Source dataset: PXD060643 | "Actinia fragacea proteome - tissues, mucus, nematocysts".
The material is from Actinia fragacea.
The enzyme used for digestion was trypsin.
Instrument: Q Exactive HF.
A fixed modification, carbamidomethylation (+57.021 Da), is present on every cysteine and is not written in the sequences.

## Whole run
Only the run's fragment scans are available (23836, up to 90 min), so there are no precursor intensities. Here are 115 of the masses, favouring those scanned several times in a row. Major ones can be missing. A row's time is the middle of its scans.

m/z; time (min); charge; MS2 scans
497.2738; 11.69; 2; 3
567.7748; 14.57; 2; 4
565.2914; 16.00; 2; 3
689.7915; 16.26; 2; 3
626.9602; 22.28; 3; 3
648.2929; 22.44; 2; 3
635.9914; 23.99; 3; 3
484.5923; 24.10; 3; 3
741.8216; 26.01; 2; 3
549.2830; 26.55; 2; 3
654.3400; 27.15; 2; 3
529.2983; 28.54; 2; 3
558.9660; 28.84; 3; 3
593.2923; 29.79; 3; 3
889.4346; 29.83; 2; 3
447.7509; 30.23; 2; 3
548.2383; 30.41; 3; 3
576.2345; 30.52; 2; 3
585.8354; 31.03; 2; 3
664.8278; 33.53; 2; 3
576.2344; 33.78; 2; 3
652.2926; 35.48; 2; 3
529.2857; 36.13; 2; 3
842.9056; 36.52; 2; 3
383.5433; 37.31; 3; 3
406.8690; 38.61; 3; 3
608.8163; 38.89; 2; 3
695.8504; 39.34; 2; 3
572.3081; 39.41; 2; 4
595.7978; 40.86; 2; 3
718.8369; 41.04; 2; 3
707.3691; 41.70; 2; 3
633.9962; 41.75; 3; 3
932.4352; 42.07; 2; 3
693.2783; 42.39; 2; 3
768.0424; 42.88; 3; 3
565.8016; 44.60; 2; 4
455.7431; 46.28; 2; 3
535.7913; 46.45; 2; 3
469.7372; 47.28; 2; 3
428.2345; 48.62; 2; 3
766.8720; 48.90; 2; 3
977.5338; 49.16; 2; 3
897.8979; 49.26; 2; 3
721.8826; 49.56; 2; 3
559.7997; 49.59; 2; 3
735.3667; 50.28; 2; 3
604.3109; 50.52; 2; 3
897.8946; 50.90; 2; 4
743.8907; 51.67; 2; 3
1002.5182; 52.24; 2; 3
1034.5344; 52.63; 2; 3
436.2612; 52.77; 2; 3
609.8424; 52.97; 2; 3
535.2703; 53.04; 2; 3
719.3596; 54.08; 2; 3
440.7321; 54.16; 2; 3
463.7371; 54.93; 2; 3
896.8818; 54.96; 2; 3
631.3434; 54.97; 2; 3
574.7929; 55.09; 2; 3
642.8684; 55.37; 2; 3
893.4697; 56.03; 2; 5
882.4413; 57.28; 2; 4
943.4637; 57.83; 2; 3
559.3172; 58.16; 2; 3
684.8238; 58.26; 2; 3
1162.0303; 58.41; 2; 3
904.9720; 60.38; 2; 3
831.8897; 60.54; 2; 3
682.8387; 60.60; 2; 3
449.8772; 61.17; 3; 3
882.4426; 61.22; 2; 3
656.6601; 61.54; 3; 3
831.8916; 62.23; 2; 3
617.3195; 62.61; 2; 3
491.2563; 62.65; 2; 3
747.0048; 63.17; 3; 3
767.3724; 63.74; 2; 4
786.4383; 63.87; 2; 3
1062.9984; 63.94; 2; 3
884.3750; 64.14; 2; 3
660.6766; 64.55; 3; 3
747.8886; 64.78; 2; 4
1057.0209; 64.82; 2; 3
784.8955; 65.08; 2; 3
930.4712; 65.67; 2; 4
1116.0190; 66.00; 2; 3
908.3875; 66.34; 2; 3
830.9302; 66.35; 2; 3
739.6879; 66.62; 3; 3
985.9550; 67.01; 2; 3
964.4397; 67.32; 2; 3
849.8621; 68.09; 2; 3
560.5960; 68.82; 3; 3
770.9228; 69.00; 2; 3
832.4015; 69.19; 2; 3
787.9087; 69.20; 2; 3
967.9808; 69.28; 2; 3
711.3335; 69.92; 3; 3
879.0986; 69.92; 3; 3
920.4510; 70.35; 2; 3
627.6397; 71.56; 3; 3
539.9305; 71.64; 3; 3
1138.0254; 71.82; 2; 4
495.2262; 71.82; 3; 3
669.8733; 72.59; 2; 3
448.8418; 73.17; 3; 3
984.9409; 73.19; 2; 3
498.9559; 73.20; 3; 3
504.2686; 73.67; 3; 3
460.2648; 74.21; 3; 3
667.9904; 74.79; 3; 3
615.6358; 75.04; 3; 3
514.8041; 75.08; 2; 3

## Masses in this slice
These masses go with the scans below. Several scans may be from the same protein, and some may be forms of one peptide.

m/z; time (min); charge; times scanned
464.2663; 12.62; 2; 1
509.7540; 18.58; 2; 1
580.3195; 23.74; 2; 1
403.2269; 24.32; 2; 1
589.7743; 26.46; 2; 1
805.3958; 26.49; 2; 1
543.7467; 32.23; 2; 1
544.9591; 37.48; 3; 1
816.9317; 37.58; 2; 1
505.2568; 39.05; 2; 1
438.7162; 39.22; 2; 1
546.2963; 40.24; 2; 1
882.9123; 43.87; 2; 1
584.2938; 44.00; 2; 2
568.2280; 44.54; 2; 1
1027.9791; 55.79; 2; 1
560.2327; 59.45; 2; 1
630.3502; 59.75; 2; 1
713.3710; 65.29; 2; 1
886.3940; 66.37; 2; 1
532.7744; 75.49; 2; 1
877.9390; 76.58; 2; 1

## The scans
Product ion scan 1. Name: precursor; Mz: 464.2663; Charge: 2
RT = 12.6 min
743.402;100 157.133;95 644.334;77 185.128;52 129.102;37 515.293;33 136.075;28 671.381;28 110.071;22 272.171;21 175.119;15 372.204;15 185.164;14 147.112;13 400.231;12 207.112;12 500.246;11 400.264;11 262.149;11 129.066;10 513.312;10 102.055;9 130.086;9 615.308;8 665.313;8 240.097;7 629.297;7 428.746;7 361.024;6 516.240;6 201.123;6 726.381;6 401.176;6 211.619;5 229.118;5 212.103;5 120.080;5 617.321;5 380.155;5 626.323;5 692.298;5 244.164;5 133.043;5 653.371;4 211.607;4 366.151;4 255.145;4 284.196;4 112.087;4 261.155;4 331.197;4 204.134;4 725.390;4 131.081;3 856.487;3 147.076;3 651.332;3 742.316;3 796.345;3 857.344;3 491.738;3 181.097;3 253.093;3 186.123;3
Identified fragments:
mz,ion
102.055,immonium E
112.087,immonium R-NH3
129.102,y1-H2O
130.086,y1-NH3
147.112,y1
157.133,a2
185.128,b2
201.123,internal-VE-CO
229.118,internal-VE
244.164,y2
284.196,b3
372.204,y6^2
400.264,y3
401.176,internal-EDR
428.746,y7^2
500.246,internal-VEDR
515.293,y4
626.323,y5-H2O
644.334,y5
725.390,y6-H2O
726.381,y6-NH3
743.402,y6
856.487,y7
Sequences that fit:
* ALVEDRPK (0.99)
From: E1 ubiquitin-activating enzyme (LOC116294644, A0A6P8HP33, Actinia tenebrosa)

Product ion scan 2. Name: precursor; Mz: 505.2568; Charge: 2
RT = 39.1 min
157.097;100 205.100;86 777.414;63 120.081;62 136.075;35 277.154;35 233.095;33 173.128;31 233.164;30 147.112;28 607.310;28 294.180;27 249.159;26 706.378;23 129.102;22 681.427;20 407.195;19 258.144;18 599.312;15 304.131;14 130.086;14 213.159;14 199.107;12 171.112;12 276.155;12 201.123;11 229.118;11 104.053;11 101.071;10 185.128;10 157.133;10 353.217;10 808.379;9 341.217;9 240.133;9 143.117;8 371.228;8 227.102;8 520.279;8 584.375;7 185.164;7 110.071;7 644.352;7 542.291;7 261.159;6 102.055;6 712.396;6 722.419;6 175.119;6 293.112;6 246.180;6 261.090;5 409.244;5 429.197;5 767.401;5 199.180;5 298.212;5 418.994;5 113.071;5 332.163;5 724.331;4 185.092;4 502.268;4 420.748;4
Identified fragments:
mz,ion
102.055,immonium E
104.053,immonium M
129.102,y1-H2O
130.086,y1-NH3
147.112,y1
205.100,a2
233.095,b2
258.144,y2-H2O
276.155,y2
304.131,b3
332.163,internal-SLM
371.228,internal-AVSL
407.195,y3
502.268,y4-H2O
520.279,y4
607.310,y5
706.378,y6
777.414,y7
Sequences that fit:
* TMAVSLMEK (0.99)
From: Serine hydroxymethyltransferase (LOC116295461, A0A6P8HUZ8, Actinia tenebrosa)

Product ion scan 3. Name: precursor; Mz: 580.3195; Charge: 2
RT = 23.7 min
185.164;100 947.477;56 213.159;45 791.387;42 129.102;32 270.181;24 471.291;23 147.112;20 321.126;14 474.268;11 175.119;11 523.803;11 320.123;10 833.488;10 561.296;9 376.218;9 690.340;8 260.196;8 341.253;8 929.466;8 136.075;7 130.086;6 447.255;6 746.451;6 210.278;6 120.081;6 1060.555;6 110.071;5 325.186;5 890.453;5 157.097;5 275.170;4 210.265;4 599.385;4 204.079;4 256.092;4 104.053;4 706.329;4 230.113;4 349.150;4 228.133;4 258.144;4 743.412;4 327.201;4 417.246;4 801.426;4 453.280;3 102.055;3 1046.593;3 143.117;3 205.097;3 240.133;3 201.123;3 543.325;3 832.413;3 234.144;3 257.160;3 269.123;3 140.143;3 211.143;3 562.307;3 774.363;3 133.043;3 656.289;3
Identified fragments:
mz,ion
102.055,immonium E
129.102,y1-H2O
130.086,y1-NH3
147.112,y1
157.097,internal-GV
185.164,a2
201.123,internal-VT
213.159,b2
230.113,internal-TQ
257.160,y2-H2O
258.144,y2-NH3
270.181,b3
275.170,y2
376.218,y3
447.255,y4
561.296,y5
690.340,y6
774.363,y7-NH3
791.387,y7
890.453,y8
929.466,y9-H2O
947.477,y9
1060.555,y10
Sequences that fit:
* VLGVTENATQK (0.99)
From: DnaJ homolog subfamily C member 22 (LOC116288645, A0A6P8H7V8, Actinia tenebrosa)
Likely co-fragmented peptide: IVNSFKPGAVK (2+), giving b3 327.201, y5 471.291, y6 599.385, y7 746.451, y8 833.488, y10 1046.593

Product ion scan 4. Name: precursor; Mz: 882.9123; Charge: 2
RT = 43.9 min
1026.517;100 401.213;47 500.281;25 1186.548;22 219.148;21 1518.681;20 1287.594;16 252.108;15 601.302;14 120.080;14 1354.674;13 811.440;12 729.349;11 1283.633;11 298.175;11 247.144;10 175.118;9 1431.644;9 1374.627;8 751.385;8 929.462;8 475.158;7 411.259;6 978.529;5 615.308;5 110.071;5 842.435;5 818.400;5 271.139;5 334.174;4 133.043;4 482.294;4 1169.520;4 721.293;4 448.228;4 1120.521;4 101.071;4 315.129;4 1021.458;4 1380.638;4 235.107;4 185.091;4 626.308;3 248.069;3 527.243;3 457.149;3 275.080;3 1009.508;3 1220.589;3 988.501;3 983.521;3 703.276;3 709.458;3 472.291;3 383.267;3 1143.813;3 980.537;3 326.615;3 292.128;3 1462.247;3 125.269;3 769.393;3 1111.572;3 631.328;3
Identified fragments:
mz,ion
120.080,immonium F
133.043,immonium C(cam)
175.118,y1
219.148,a2
235.107,internal-FS
247.144,b2
292.128,internal-FSG
334.174,b3
401.213,y3
500.281,y4
527.243,internal-PSLND
615.308,y5
626.308,internal-PSLNDV
721.293,b7-H2O
729.349,y6
842.435,y7
929.462,y8
1026.517,y9
1169.520,y10-NH3
1186.548,y10
1287.594,y11
1374.627,y12
1431.644,y13
1518.681,y14
Sequences that fit:
* VFSGSTCPSLNDVPER (0.99)
From: LOW QUALITY PROTEIN: A disintegrin and metalloproteinase with thrombospondin motifs 16-like (LOC116295498, A0A6P8I2Y0, Actinia tenebrosa)
Likely co-fragmented peptide: SPLLAGDQTAPIPNSQR (2+), giving b2 185.091, b3 298.175, b4 411.259, b5 482.294, y5 601.302, y7 811.440, y9 983.521, y12 1283.633, y13 1354.674

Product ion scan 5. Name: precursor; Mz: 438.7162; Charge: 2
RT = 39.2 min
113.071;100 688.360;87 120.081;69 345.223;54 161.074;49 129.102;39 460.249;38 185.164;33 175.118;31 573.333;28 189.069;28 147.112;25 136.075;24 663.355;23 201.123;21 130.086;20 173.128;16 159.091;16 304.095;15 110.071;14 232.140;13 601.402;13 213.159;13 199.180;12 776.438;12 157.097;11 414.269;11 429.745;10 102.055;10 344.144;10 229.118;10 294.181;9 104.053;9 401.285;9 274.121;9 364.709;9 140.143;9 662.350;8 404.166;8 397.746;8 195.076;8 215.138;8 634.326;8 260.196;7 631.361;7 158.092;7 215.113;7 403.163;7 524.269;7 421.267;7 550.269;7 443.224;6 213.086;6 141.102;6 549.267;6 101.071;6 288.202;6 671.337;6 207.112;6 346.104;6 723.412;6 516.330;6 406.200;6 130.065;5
Identified fragments:
mz,ion
104.053,immonium M
158.092,y1-NH3
161.074,a2
175.118,y1
189.069,b2
215.113,y2-NH3
232.140,y2
304.095,b3
344.144,internal-DLD
345.223,y3
443.224,y4-NH3
460.249,y4
573.333,y5
671.337,y6-NH3
688.360,y6
Sequences that fit:
* GMDLDIGR (0.99)
From: Scaffold attachment factor B1-like isoform X1 (LOC116296390, A0A6P8I6C1, Actinia tenebrosa)

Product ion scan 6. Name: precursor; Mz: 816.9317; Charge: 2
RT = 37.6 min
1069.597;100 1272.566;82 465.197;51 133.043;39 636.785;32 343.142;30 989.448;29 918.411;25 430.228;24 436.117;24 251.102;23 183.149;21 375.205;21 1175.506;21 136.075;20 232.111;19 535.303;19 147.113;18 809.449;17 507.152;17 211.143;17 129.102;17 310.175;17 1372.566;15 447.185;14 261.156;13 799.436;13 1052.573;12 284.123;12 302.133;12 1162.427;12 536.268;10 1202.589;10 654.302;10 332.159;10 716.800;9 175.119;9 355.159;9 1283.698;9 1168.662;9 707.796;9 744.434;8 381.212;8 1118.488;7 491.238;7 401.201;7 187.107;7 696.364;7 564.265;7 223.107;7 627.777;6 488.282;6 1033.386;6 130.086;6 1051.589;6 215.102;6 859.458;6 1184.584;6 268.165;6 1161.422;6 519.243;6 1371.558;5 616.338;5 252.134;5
Identified fragments:
mz,ion
129.102,y1-H2O
130.086,y1-NH3
136.075,immonium Y
147.113,y1
223.107,a2
251.102,b2
261.156,y2
284.123,internal-SVD-H2O
302.133,internal-SVD
332.159,b3-H2O
401.201,internal-SVDV
447.185,b4-H2O
465.197,b4
488.282,y4
535.303,y9^2
536.268,a5
564.265,b5
616.338,y5
696.364,internal-PLDKQN
744.434,y6
859.458,y7
1051.589,y9-H2O
1052.573,y9-NH3
1069.597,y9
1168.662,y10
1283.698,y11
Sequences that fit:
* YSVDVPLDKQNINK (0.99)
From: 60S ribosomal protein L27 (LOC116301138, A0A6P8IGQ3, Actinia tenebrosa)

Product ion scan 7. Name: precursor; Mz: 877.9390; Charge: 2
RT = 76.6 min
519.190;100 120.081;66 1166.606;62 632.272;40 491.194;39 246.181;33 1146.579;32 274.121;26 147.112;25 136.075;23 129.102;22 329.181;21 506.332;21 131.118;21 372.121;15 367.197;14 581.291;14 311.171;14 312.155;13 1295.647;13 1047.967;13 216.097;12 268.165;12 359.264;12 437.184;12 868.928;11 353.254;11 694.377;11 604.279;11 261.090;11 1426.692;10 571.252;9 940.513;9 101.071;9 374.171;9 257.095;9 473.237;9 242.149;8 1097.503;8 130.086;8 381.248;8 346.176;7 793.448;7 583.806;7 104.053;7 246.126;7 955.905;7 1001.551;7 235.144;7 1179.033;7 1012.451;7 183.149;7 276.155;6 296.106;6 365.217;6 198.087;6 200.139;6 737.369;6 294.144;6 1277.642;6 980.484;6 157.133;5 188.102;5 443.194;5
Identified fragments:
mz,ion
101.071,a1
104.053,immonium M
120.081,immonium F
129.102,y1-H2O
130.086,y1-NH3
147.112,y1
188.102,a2
198.087,b2-H2O
200.139,y2-H2O
216.097,b2
311.171,b3-H2O
312.155,b3-NH3
329.181,b3
365.217,y3
374.171,internal-LME
443.194,b4-NH3
473.237,internal-PEFV
571.252,b5-H2O
581.291,y5
583.806,y10^2
694.377,y6
793.448,y7
868.928,precursor-H2O^2
940.513,y8
1166.606,y10
1277.642,y11-H2O
1295.647,y11
1426.692,y12
Sequences that fit:
* QSLMEPEFVITDFAK (0.99)
From: E1 ubiquitin-activating enzyme (LOC116294644, A0A6P8HP33, Actinia tenebrosa)

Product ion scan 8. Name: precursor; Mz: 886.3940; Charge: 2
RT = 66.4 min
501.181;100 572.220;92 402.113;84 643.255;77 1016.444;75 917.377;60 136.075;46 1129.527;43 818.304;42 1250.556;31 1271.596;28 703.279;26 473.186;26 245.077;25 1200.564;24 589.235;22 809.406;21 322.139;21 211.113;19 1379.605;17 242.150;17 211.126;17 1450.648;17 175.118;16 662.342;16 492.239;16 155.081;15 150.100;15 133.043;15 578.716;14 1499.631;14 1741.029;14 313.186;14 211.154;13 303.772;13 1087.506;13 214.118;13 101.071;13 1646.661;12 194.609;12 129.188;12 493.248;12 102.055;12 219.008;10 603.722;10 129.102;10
Identified fragments:
mz,ion
102.055,immonium E
136.075,immonium Y
175.118,y1
322.139,b3
492.239,y4
662.342,y6
809.406,y7
1087.506,y9
1250.556,y10
1379.605,y11
1450.648,y12
Sequences that fit:
* SAYAEYDYFAVTSER (0.99)
From: a variant or close relative of Fibrinogen C domain-containing protein 1-like (LOC116300731, A0A6P8IFQ5, Actinia tenebrosa)

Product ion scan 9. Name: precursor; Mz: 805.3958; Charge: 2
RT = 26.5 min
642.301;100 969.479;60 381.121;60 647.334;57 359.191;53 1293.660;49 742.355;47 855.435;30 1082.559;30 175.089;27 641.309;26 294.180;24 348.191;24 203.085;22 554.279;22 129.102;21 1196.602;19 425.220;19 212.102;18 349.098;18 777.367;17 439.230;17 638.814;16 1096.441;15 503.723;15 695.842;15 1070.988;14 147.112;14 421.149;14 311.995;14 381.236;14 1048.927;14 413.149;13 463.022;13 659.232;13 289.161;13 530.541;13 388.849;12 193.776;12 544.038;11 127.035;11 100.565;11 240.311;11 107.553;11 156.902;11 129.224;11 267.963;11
Identified fragments:
mz,ion
175.089,a2
203.085,b2
212.102,internal-NP
289.161,y2
439.230,internal-NPNL
554.279,y4
638.814,y11-NH3^2
641.309,b6
647.334,y11^2
695.842,y12-NH3^2
742.355,y6
855.435,y7
969.479,b9
1082.559,y9
1196.602,y10
1293.660,y11
Sequences that fit:
* AMNPNLNITSHQNR (0.99)
From: E1 ubiquitin-activating enzyme (LOC116294644, A0A6P8HP33, Actinia tenebrosa)

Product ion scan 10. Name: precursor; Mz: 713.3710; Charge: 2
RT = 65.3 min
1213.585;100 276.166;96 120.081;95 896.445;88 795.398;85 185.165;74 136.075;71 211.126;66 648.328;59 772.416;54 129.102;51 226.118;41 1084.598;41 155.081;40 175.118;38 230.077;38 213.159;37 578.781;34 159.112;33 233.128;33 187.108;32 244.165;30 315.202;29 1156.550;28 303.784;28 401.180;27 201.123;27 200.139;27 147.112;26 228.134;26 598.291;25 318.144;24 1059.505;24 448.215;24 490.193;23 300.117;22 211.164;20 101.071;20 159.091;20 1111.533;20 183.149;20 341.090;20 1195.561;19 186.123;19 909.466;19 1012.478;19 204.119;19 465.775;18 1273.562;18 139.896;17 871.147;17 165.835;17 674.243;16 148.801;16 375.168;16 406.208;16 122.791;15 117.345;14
Identified fragments:
mz,ion
120.081,immonium F
136.075,immonium Y
155.081,internal-GP
175.118,y1
185.165,a2
201.123,internal-SI
213.159,b2
276.166,y2
318.144,internal-GPY
448.215,y4
578.781,y10^2
598.291,y11-H2O^2
648.328,y6
795.398,y7
896.445,y8
1059.505,y9
1156.550,y10
1195.561,y11-H2O
1213.585,y11
Sequences that fit:
* VLGPYTFSIGDTR (0.99)
From: E1 ubiquitin-activating enzyme (LOC116294644, A0A6P8HP33, Actinia tenebrosa)

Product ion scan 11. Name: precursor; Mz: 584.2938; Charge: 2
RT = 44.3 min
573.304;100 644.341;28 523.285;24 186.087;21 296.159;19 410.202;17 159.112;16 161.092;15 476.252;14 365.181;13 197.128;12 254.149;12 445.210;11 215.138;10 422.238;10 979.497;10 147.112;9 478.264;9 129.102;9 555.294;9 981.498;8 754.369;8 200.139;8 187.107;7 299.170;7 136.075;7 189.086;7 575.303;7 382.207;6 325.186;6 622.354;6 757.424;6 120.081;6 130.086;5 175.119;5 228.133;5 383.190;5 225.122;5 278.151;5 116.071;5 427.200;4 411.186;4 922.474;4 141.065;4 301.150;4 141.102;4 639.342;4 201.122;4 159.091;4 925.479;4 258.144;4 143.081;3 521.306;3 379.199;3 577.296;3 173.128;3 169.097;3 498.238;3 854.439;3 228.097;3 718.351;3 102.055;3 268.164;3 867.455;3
Identified fragments:
mz,ion
120.081,immonium F
129.102,y1-H2O
130.086,y1-NH3
147.112,y1
159.091,immonium W
161.092,a2
189.086,b2
228.097,b3-H2O
258.144,y2-NH3
422.238,y3
521.306,y4
622.354,y5
922.474,y8
979.497,y9
Sequences that fit:
* TSGGGWTVFQK (0.90)
From: Fibrinogen C domain-containing protein 1-like (LOC116300731, A0A6P8IFQ5, Actinia tenebrosa)

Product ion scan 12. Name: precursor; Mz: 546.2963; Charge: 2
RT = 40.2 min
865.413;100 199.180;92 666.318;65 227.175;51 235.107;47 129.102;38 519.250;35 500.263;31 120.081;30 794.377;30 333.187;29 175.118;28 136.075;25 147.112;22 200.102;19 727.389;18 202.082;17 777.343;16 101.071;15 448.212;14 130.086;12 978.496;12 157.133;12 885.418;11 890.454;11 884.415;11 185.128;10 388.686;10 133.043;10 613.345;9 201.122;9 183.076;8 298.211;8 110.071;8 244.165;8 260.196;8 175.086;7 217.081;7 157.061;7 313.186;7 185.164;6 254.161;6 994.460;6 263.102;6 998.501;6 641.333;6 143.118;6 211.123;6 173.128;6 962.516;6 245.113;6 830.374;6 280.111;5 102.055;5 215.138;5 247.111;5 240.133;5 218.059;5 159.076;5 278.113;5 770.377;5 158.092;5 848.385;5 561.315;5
Identified fragments:
mz,ion
101.071,immonium Q
120.081,immonium F
157.133,internal-LA-CO
158.092,y1-NH3
159.076,internal-SA
175.118,y1
185.128,internal-LA
199.180,a2
200.102,internal-AQ
227.175,b2
298.211,b3
313.186,internal-LAQ
333.187,y3
388.686,y7-H2O^2
448.212,y4
519.250,y5
666.318,y6
777.343,y7-NH3
794.377,y7
848.385,y8-NH3
865.413,y8
978.496,y9
Sequences that fit:
* LLAQFADSAR (0.99)
From: E1 ubiquitin-activating enzyme (LOC116294644, A0A6P8HP33, Actinia tenebrosa)

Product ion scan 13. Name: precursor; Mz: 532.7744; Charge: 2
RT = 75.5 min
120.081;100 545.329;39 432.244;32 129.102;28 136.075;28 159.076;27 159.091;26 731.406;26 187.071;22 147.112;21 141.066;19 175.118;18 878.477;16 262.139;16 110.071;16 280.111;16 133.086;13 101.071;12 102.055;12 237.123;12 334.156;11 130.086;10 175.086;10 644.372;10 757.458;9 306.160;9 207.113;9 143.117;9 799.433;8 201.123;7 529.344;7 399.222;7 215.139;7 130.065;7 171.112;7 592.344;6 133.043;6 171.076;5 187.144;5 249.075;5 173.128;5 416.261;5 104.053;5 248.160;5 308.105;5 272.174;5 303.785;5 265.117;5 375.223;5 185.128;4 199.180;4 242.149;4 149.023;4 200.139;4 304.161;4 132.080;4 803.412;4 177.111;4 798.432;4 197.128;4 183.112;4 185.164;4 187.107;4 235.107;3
Identified fragments:
mz,ion
102.055,immonium E
120.081,immonium F
129.102,y1-H2O
130.086,y1-NH3
143.117,internal-LG-CO
147.112,y1
159.076,a2
159.091,immonium W
171.112,internal-LG
187.071,b2
262.139,y2
306.160,internal-FW-CO
334.156,internal-FW
375.223,y3
399.222,internal-LGLD
432.244,y4
545.329,y5
731.406,y6
803.412,b7
878.477,y7
Sequences that fit:
* GEFWLGLDK (0.99)
From: Fibrinogen C domain-containing protein 1-like (LOC116300731, A0A6P8IFQ5, Actinia tenebrosa)

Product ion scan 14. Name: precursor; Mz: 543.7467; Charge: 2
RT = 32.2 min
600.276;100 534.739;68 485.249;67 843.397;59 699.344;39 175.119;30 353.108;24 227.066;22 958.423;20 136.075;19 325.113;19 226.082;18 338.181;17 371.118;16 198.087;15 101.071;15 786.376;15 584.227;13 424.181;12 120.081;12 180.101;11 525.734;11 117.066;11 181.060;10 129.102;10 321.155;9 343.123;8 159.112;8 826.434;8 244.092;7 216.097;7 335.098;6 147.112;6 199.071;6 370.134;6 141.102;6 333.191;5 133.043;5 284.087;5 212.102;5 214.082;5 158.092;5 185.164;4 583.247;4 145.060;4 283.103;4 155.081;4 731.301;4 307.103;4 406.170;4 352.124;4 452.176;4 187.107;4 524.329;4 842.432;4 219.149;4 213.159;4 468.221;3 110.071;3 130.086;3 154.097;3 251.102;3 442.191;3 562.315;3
Identified fragments:
mz,ion
101.071,a1
117.066,internal-GS-CO
120.081,immonium F
136.075,immonium Y
145.060,internal-GS
158.092,y1-NH3
159.112,internal-SV-CO
175.119,y1
187.107,internal-SV
216.097,a2
226.082,b2-H2O
227.066,b2-NH3
244.092,b2
283.103,b3-H2O
284.087,b3-NH3
321.155,y2-NH3
338.181,y2
370.134,b4-H2O
371.118,b4-NH3
468.221,y3-NH3
485.249,y3
534.739,precursor-H2O^2
583.247,y4-NH3
584.227,b6-H2O
600.276,y4
699.344,y5
731.301,b7-H2O
786.376,y6
843.397,y7
958.423,y8
Sequences that fit:
* QDGSVDFYR (0.99)
From: Fibrinogen C domain-containing protein 1-like (LOC116300731, A0A6P8IFQ5, Actinia tenebrosa)

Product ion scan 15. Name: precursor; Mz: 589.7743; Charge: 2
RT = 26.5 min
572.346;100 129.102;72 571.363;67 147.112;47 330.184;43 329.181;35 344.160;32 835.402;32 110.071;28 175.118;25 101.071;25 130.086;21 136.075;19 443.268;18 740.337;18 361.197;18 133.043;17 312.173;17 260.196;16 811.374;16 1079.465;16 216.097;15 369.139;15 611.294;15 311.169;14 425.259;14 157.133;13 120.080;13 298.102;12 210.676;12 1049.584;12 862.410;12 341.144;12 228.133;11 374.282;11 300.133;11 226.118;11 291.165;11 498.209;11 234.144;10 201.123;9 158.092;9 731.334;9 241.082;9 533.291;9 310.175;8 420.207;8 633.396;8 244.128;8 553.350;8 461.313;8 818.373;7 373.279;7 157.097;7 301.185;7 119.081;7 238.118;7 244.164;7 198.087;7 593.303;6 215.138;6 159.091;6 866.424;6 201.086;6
Identified fragments:
mz,ion
129.102,a2
130.086,y1-NH3
133.043,immonium C(cam)
147.112,y1
157.097,b2
291.165,y3
420.207,y4
533.291,y5
862.410,y8
1079.465,y10
Sequences that fit:
* VGCDDVLESGK (0.99)
From: LOW QUALITY PROTEIN: A disintegrin and metalloproteinase with thrombospondin motifs 16-like (LOC116295498, A0A6P8I2Y0, Actinia tenebrosa)

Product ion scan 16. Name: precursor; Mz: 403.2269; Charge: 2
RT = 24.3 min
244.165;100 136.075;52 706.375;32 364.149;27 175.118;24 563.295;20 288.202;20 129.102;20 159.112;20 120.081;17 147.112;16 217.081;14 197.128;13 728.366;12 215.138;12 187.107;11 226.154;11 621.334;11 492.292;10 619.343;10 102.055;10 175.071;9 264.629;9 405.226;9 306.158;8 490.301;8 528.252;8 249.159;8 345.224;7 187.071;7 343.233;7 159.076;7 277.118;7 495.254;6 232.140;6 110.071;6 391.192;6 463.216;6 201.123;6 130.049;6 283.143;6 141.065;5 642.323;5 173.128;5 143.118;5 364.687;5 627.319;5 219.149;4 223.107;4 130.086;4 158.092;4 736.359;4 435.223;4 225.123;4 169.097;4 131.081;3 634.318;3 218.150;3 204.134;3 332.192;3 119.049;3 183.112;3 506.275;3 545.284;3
Identified fragments:
mz,ion
102.055,immonium E
120.081,immonium F
129.102,y1-H2O
130.086,y1-NH3
147.112,y1
159.112,a2
169.097,b2-H2O
187.107,b2
226.154,y2-H2O
244.165,y2
343.233,y3
364.149,internal-SEF
435.223,a4
463.216,b4
490.301,y4
619.343,y5
706.375,y6
Sequences that fit:
* VSEFVPK (0.99)
From: E1 ubiquitin-activating enzyme (LOC116294644, A0A6P8HP33, Actinia tenebrosa)

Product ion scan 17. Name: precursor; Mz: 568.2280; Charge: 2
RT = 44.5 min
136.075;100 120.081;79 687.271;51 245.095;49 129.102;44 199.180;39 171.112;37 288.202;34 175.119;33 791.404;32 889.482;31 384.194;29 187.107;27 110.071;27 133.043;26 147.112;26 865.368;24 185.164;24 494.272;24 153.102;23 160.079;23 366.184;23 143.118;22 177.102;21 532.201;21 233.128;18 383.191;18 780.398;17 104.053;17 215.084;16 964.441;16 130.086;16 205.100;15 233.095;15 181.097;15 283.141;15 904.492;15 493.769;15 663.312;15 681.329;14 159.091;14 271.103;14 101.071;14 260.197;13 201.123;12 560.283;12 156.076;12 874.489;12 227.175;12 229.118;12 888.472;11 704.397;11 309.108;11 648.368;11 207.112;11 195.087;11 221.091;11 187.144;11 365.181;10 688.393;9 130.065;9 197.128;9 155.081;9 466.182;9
Identified fragments:
mz,ion
104.053,immonium M
110.071,immonium H
120.081,immonium F
156.076,y1
177.102,a2
205.100,b2
271.103,y2
466.182,y8^2
687.271,y6
Sequences that fit:
* GFPM[Oxidation]PGFDDH (0.90)
From: Serine hydroxymethyltransferase (LOC116295461, A0A6P8HUZ8, Actinia tenebrosa)

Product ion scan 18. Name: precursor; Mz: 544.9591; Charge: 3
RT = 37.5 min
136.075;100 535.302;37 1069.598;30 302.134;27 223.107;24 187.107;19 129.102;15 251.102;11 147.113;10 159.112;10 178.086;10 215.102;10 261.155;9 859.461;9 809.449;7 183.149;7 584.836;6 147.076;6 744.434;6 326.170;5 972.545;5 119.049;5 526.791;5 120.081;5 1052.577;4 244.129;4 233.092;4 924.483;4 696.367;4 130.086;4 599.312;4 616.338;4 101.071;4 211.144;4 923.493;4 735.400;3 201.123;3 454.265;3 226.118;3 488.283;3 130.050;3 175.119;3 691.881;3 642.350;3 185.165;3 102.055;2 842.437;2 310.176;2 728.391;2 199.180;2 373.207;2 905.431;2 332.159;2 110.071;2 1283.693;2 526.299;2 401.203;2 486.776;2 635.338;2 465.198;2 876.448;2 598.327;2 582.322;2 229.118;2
Same neutral mass as scan 6, at another charge and at about the same time. Shared peaks include scan 6's y2, y4, y5, y6, y7, y9, y9^2 and y11.
Identified fragments:
mz,ion
101.071,immonium Q
129.102,y1-H2O
130.086,y1-NH3
136.075,immonium Y
147.113,y1
159.112,internal-SV-CO
183.149,internal-PL-CO
187.107,internal-SV
201.123,internal-LD-CO
211.144,internal-PL
215.102,internal-VD
223.107,a2
229.118,internal-LD
233.092,b2-H2O
244.129,y2-NH3
251.102,b2
261.155,y2
302.134,internal-SVD
326.170,internal-PLD
332.159,b3-H2O
401.203,internal-SVDV
454.265,internal-PLDK
465.198,b4
486.776,y8^2
488.283,y4
526.299,y9-H2O^2
526.791,y9-NH3^2
535.302,y9^2
582.322,internal-PLDKQ
584.836,y10^2
599.312,y5-NH3
616.338,y5
642.350,y11^2
691.881,y12^2
696.367,internal-PLDKQN
735.400,y13^2
744.434,y6
842.437,y7-NH3
859.461,y7
972.545,y8
1052.577,y9-NH3
1069.598,y9
1283.693,y11
Sequences that fit:
* YSVDVPLDKQNINK (0.99)
From: 60S ribosomal protein L27 (LOC116301138, A0A6P8IGQ3, Actinia tenebrosa)

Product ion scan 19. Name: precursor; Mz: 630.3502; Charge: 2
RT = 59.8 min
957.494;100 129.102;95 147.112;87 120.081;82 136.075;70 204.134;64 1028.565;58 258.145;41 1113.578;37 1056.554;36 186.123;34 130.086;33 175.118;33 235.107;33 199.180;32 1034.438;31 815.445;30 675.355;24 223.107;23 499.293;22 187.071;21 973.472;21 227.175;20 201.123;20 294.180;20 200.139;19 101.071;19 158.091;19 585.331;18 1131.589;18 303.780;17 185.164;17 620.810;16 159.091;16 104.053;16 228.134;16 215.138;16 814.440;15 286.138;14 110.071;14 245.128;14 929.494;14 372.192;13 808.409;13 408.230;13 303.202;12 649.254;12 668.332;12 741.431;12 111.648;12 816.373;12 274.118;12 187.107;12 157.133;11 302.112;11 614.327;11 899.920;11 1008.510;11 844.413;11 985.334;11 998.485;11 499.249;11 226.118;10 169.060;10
Identified fragments:
mz,ion
101.071,immonium Q
120.081,immonium F
129.102,y1-H2O
130.086,y1-NH3
147.112,y1
186.123,y2-H2O
187.107,y2-NH3
204.134,y2
303.202,y3
372.192,b3
408.230,internal-FLF
585.331,y6
675.355,b5
741.431,y7
929.494,a8
957.494,b8
1028.565,a9
1056.554,b9
1113.578,b10
Sequences that fit:
* [Gln->pyro-Glu]-QFLFRPANVGK (0.99)
From: E1 ubiquitin-activating enzyme (LOC116294644, A0A6P8HP33, Actinia tenebrosa)

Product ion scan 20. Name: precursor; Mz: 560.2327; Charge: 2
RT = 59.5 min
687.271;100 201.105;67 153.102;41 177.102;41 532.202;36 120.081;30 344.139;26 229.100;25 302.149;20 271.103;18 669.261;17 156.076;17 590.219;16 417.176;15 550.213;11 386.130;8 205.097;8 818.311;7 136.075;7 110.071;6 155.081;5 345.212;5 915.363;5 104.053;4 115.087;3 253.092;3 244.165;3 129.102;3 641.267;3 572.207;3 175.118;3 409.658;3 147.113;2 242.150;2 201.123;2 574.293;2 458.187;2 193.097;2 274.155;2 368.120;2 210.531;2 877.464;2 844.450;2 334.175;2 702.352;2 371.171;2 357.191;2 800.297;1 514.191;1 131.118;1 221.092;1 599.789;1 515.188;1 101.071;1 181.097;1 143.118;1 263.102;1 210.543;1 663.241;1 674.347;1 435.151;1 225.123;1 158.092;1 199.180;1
Relative to scan 17, this peptide measures about 15.99 Da lighter. The peaks in common include scan 17's b2, y1, y2 and y6. Moved by the same mass, divided by the ion's charge: scan 17's y8^2 to 458.187.
Identified fragments:
mz,ion
104.053,immonium M
110.071,immonium H
120.081,immonium F
155.081,internal-PG
156.076,y1
177.102,a2
201.105,internal-PM-CO
205.097,b2
229.100,internal-PM
253.092,y2-H2O
263.102,internal-FD
271.103,y2
274.155,a3
302.149,b3
344.139,y6^2
368.120,y3-H2O
386.130,y3
409.658,y7^2
417.176,internal-PGFD
435.151,internal-GFDD
458.187,y8^2
515.188,y4-H2O
532.202,internal-PGFDD
572.207,y5-H2O
590.219,y5
669.261,y6-H2O
687.271,y6
800.297,y7-H2O
818.311,y7
915.363,y8
Sequences that fit:
* GFPMPGFDDH (0.99)
From: Serine hydroxymethyltransferase (LOC116295461, A0A6P8HUZ8, Actinia tenebrosa)

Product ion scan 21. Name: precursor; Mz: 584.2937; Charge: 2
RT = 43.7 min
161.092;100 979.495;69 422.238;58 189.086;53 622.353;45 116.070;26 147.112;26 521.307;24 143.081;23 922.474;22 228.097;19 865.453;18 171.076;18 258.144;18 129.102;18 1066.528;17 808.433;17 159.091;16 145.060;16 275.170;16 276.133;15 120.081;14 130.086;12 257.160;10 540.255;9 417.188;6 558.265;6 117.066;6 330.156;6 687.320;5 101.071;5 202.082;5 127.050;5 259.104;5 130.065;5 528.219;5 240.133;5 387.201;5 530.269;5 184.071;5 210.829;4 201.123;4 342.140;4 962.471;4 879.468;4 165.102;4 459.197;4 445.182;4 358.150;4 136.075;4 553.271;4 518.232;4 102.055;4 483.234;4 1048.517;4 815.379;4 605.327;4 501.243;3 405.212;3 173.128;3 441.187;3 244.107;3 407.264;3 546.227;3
The same precursor as scan 11. The peaks in common include that scan's b2, y1, y3, y4, y5, y8 and y9.
Identified fragments:
mz,ion
101.071,immonium Q
117.066,internal-SG-CO
120.081,immonium F
127.050,internal-SG-H2O
129.102,y1-H2O
130.086,y1-NH3
145.060,internal-SG
147.112,y1
159.091,immonium W
161.092,a2
171.076,b2-H2O
173.128,internal-TV-CO
184.071,internal-SGG-H2O
189.086,b2
201.123,internal-TV
202.082,internal-SGG
228.097,b3-H2O
244.107,internal-GW
257.160,y2-H2O
258.144,y2-NH3
259.104,internal-SGGG
275.170,y2
276.133,internal-FQ
342.140,b5-H2O
358.150,internal-GGGW
387.201,internal-WTV
405.212,y3-NH3
422.238,y3
518.232,a6
521.307,y4
528.219,b6-H2O
546.227,b6
605.327,y5-NH3
622.353,y5
808.433,y6
865.453,y7
922.474,y8
962.471,y9-NH3
979.495,y9
1048.517,y10-H2O
1066.528,y10
Sequences that fit:
* TSGGGWTVFQK (0.99)
From: Fibrinogen C domain-containing protein 1-like (LOC116300731, A0A6P8IFQ5, Actinia tenebrosa)

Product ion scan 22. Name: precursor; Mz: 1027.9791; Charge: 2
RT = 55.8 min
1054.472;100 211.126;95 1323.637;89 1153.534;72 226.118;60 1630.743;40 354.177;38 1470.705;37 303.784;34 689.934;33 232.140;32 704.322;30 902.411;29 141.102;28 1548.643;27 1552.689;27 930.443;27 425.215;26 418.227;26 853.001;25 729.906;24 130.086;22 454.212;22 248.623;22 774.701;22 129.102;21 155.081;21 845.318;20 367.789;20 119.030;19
Identified fragments:
mz,ion
129.102,y1-H2O
130.086,y1-NH3
141.102,a2
155.081,internal-PG
226.118,b3
354.177,internal-PGAQ
418.227,y4
425.215,b5
902.411,b9
1054.472,y10
1153.534,y11
1323.637,y13
1470.705,y14
1630.743,y15
Sequences that fit:
* APGAQCFGLVTMSTSEEAAK (0.90)
From: Scaffold attachment factor B1-like isoform X1 (LOC116296390, A0A6P8I6C1, Actinia tenebrosa)

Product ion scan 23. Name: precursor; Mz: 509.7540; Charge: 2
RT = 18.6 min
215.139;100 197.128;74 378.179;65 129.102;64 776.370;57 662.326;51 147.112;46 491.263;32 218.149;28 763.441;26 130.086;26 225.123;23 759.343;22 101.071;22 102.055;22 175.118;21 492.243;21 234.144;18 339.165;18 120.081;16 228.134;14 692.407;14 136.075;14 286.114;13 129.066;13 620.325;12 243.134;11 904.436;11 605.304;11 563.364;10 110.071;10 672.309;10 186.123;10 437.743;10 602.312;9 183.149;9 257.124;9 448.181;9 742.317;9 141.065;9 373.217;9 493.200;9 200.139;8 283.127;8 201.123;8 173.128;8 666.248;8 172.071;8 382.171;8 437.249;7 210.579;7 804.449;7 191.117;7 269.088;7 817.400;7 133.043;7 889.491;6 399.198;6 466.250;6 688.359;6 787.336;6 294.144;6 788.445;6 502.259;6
Identified fragments:
mz,ion
102.055,a1
129.102,y1-H2O
130.086,y1-NH3
133.043,immonium C(cam)
147.112,y1
172.071,internal-NG
200.139,y2-H2O
201.123,y2-NH3
215.139,a2
218.149,y2
225.123,b2-H2O
228.134,internal-LN
243.134,b2
286.114,internal-NGN
339.165,b3-H2O
378.179,y3
399.198,internal-LNGN
491.263,y4
605.304,y5
662.326,y6
759.343,y7-NH3
776.370,y7
Sequences that fit:
* ELNGNICAK (0.99)
From: E1 ubiquitin-activating enzyme (LOC116294644, A0A6P8HP33, Actinia tenebrosa)

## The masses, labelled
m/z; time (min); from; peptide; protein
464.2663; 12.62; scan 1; ALVEDRPK; E1 ubiquitin-activating enzyme (A0A6P8HP33)
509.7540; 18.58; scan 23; ELNGNICAK; E1 ubiquitin-activating enzyme (A0A6P8HP33)
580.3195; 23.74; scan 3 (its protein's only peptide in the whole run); VLGVTENATQK; DnaJ homolog subfamily C member 22 (A0A6P8H7V8) (rests on one peptide)
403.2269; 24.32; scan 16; VSEFVPK; E1 ubiquitin-activating enzyme (A0A6P8HP33)
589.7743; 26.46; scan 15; VGCDDVLESGK; LOW QUALITY PROTEIN: A disintegrin and metalloproteinase with thrombospondin motifs 16-like (A0A6P8I2Y0)
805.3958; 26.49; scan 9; AMNPNLNITSHQNR; E1 ubiquitin-activating enzyme (A0A6P8HP33)
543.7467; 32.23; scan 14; QDGSVDFYR; Fibrinogen C domain-containing protein 1-like (A0A6P8IFQ5)
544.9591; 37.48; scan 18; YSVDVPLDKQNINK; 60S ribosomal protein L27 (A0A6P8IGQ3)
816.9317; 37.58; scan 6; YSVDVPLDKQNINK; 60S ribosomal protein L27 (A0A6P8IGQ3)
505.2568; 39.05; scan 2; TMAVSLMEK; Serine hydroxymethyltransferase (A0A6P8HUZ8)
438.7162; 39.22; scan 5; GMDLDIGR; Scaffold attachment factor B1-like isoform X1 (A0A6P8I6C1)
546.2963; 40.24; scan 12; LLAQFADSAR; E1 ubiquitin-activating enzyme (A0A6P8HP33)
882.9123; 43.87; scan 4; VFSGSTCPSLNDVPER; LOW QUALITY PROTEIN: A disintegrin and metalloproteinase with thrombospondin motifs 16-like (A0A6P8I2Y0)
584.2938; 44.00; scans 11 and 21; TSGGGWTVFQK; Fibrinogen C domain-containing protein 1-like (A0A6P8IFQ5)
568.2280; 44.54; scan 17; GFPM[Oxidation]PGFDDH; Serine hydroxymethyltransferase (A0A6P8HUZ8)
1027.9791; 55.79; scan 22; APGAQCFGLVTMSTSEEAAK; Scaffold attachment factor B1-like isoform X1 (A0A6P8I6C1)
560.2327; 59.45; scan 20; GFPMPGFDDH; Serine hydroxymethyltransferase (A0A6P8HUZ8)
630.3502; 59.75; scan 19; [Gln->pyro-Glu]-QFLFRPANVGK; E1 ubiquitin-activating enzyme (A0A6P8HP33)
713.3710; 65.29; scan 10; VLGPYTFSIGDTR; E1 ubiquitin-activating enzyme (A0A6P8HP33)
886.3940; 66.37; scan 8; SAYAEYDYFAVTSER; a variant or close relative of Fibrinogen C domain-containing protein 1-like (A0A6P8IFQ5)
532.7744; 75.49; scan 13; GEFWLGLDK; Fibrinogen C domain-containing protein 1-like (A0A6P8IFQ5)
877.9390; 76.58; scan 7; QSLMEPEFVITDFAK; E1 ubiquitin-activating enzyme (A0A6P8HP33)

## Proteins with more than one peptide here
- Scans 1, 7, 9, 10, 12, 16, 19 and 23: 8 peptides of E1 ubiquitin-activating enzyme (LOC116294644, A0A6P8HP33, Actinia tenebrosa). These scans cover residues 275-287, 314-328, 370-378, 386-395, 519-529, 541-554, 697-704 and 799-805 of its 1063 residues.
- Scans 2, 17 and 20: 2 peptides of Serine hydroxymethyltransferase (LOC116295461, A0A6P8HUZ8, Actinia tenebrosa). These scans cover residues 350-358 and 486-495 of its 495 residues.
- Scans 4 and 15: 2 peptides of LOW QUALITY PROTEIN: A disintegrin and metalloproteinase with thrombospondin motifs 16-like (LOC116295498, A0A6P8I2Y0, Actinia tenebrosa). These scans cover residues 416-431 and 642-652 of its 1080 residues.
- Scans 5 and 22: 2 peptides of Scaffold attachment factor B1-like isoform X1 (LOC116296390, A0A6P8I6C1, Actinia tenebrosa). These scans cover residues 437-456 and 951-958 of its 1158 residues.
- Scans 8, 11, 13, 14 and 21: 4 peptides of Fibrinogen C domain-containing protein 1-like (LOC116300731, A0A6P8IFQ5, Actinia tenebrosa) or of its close relatives.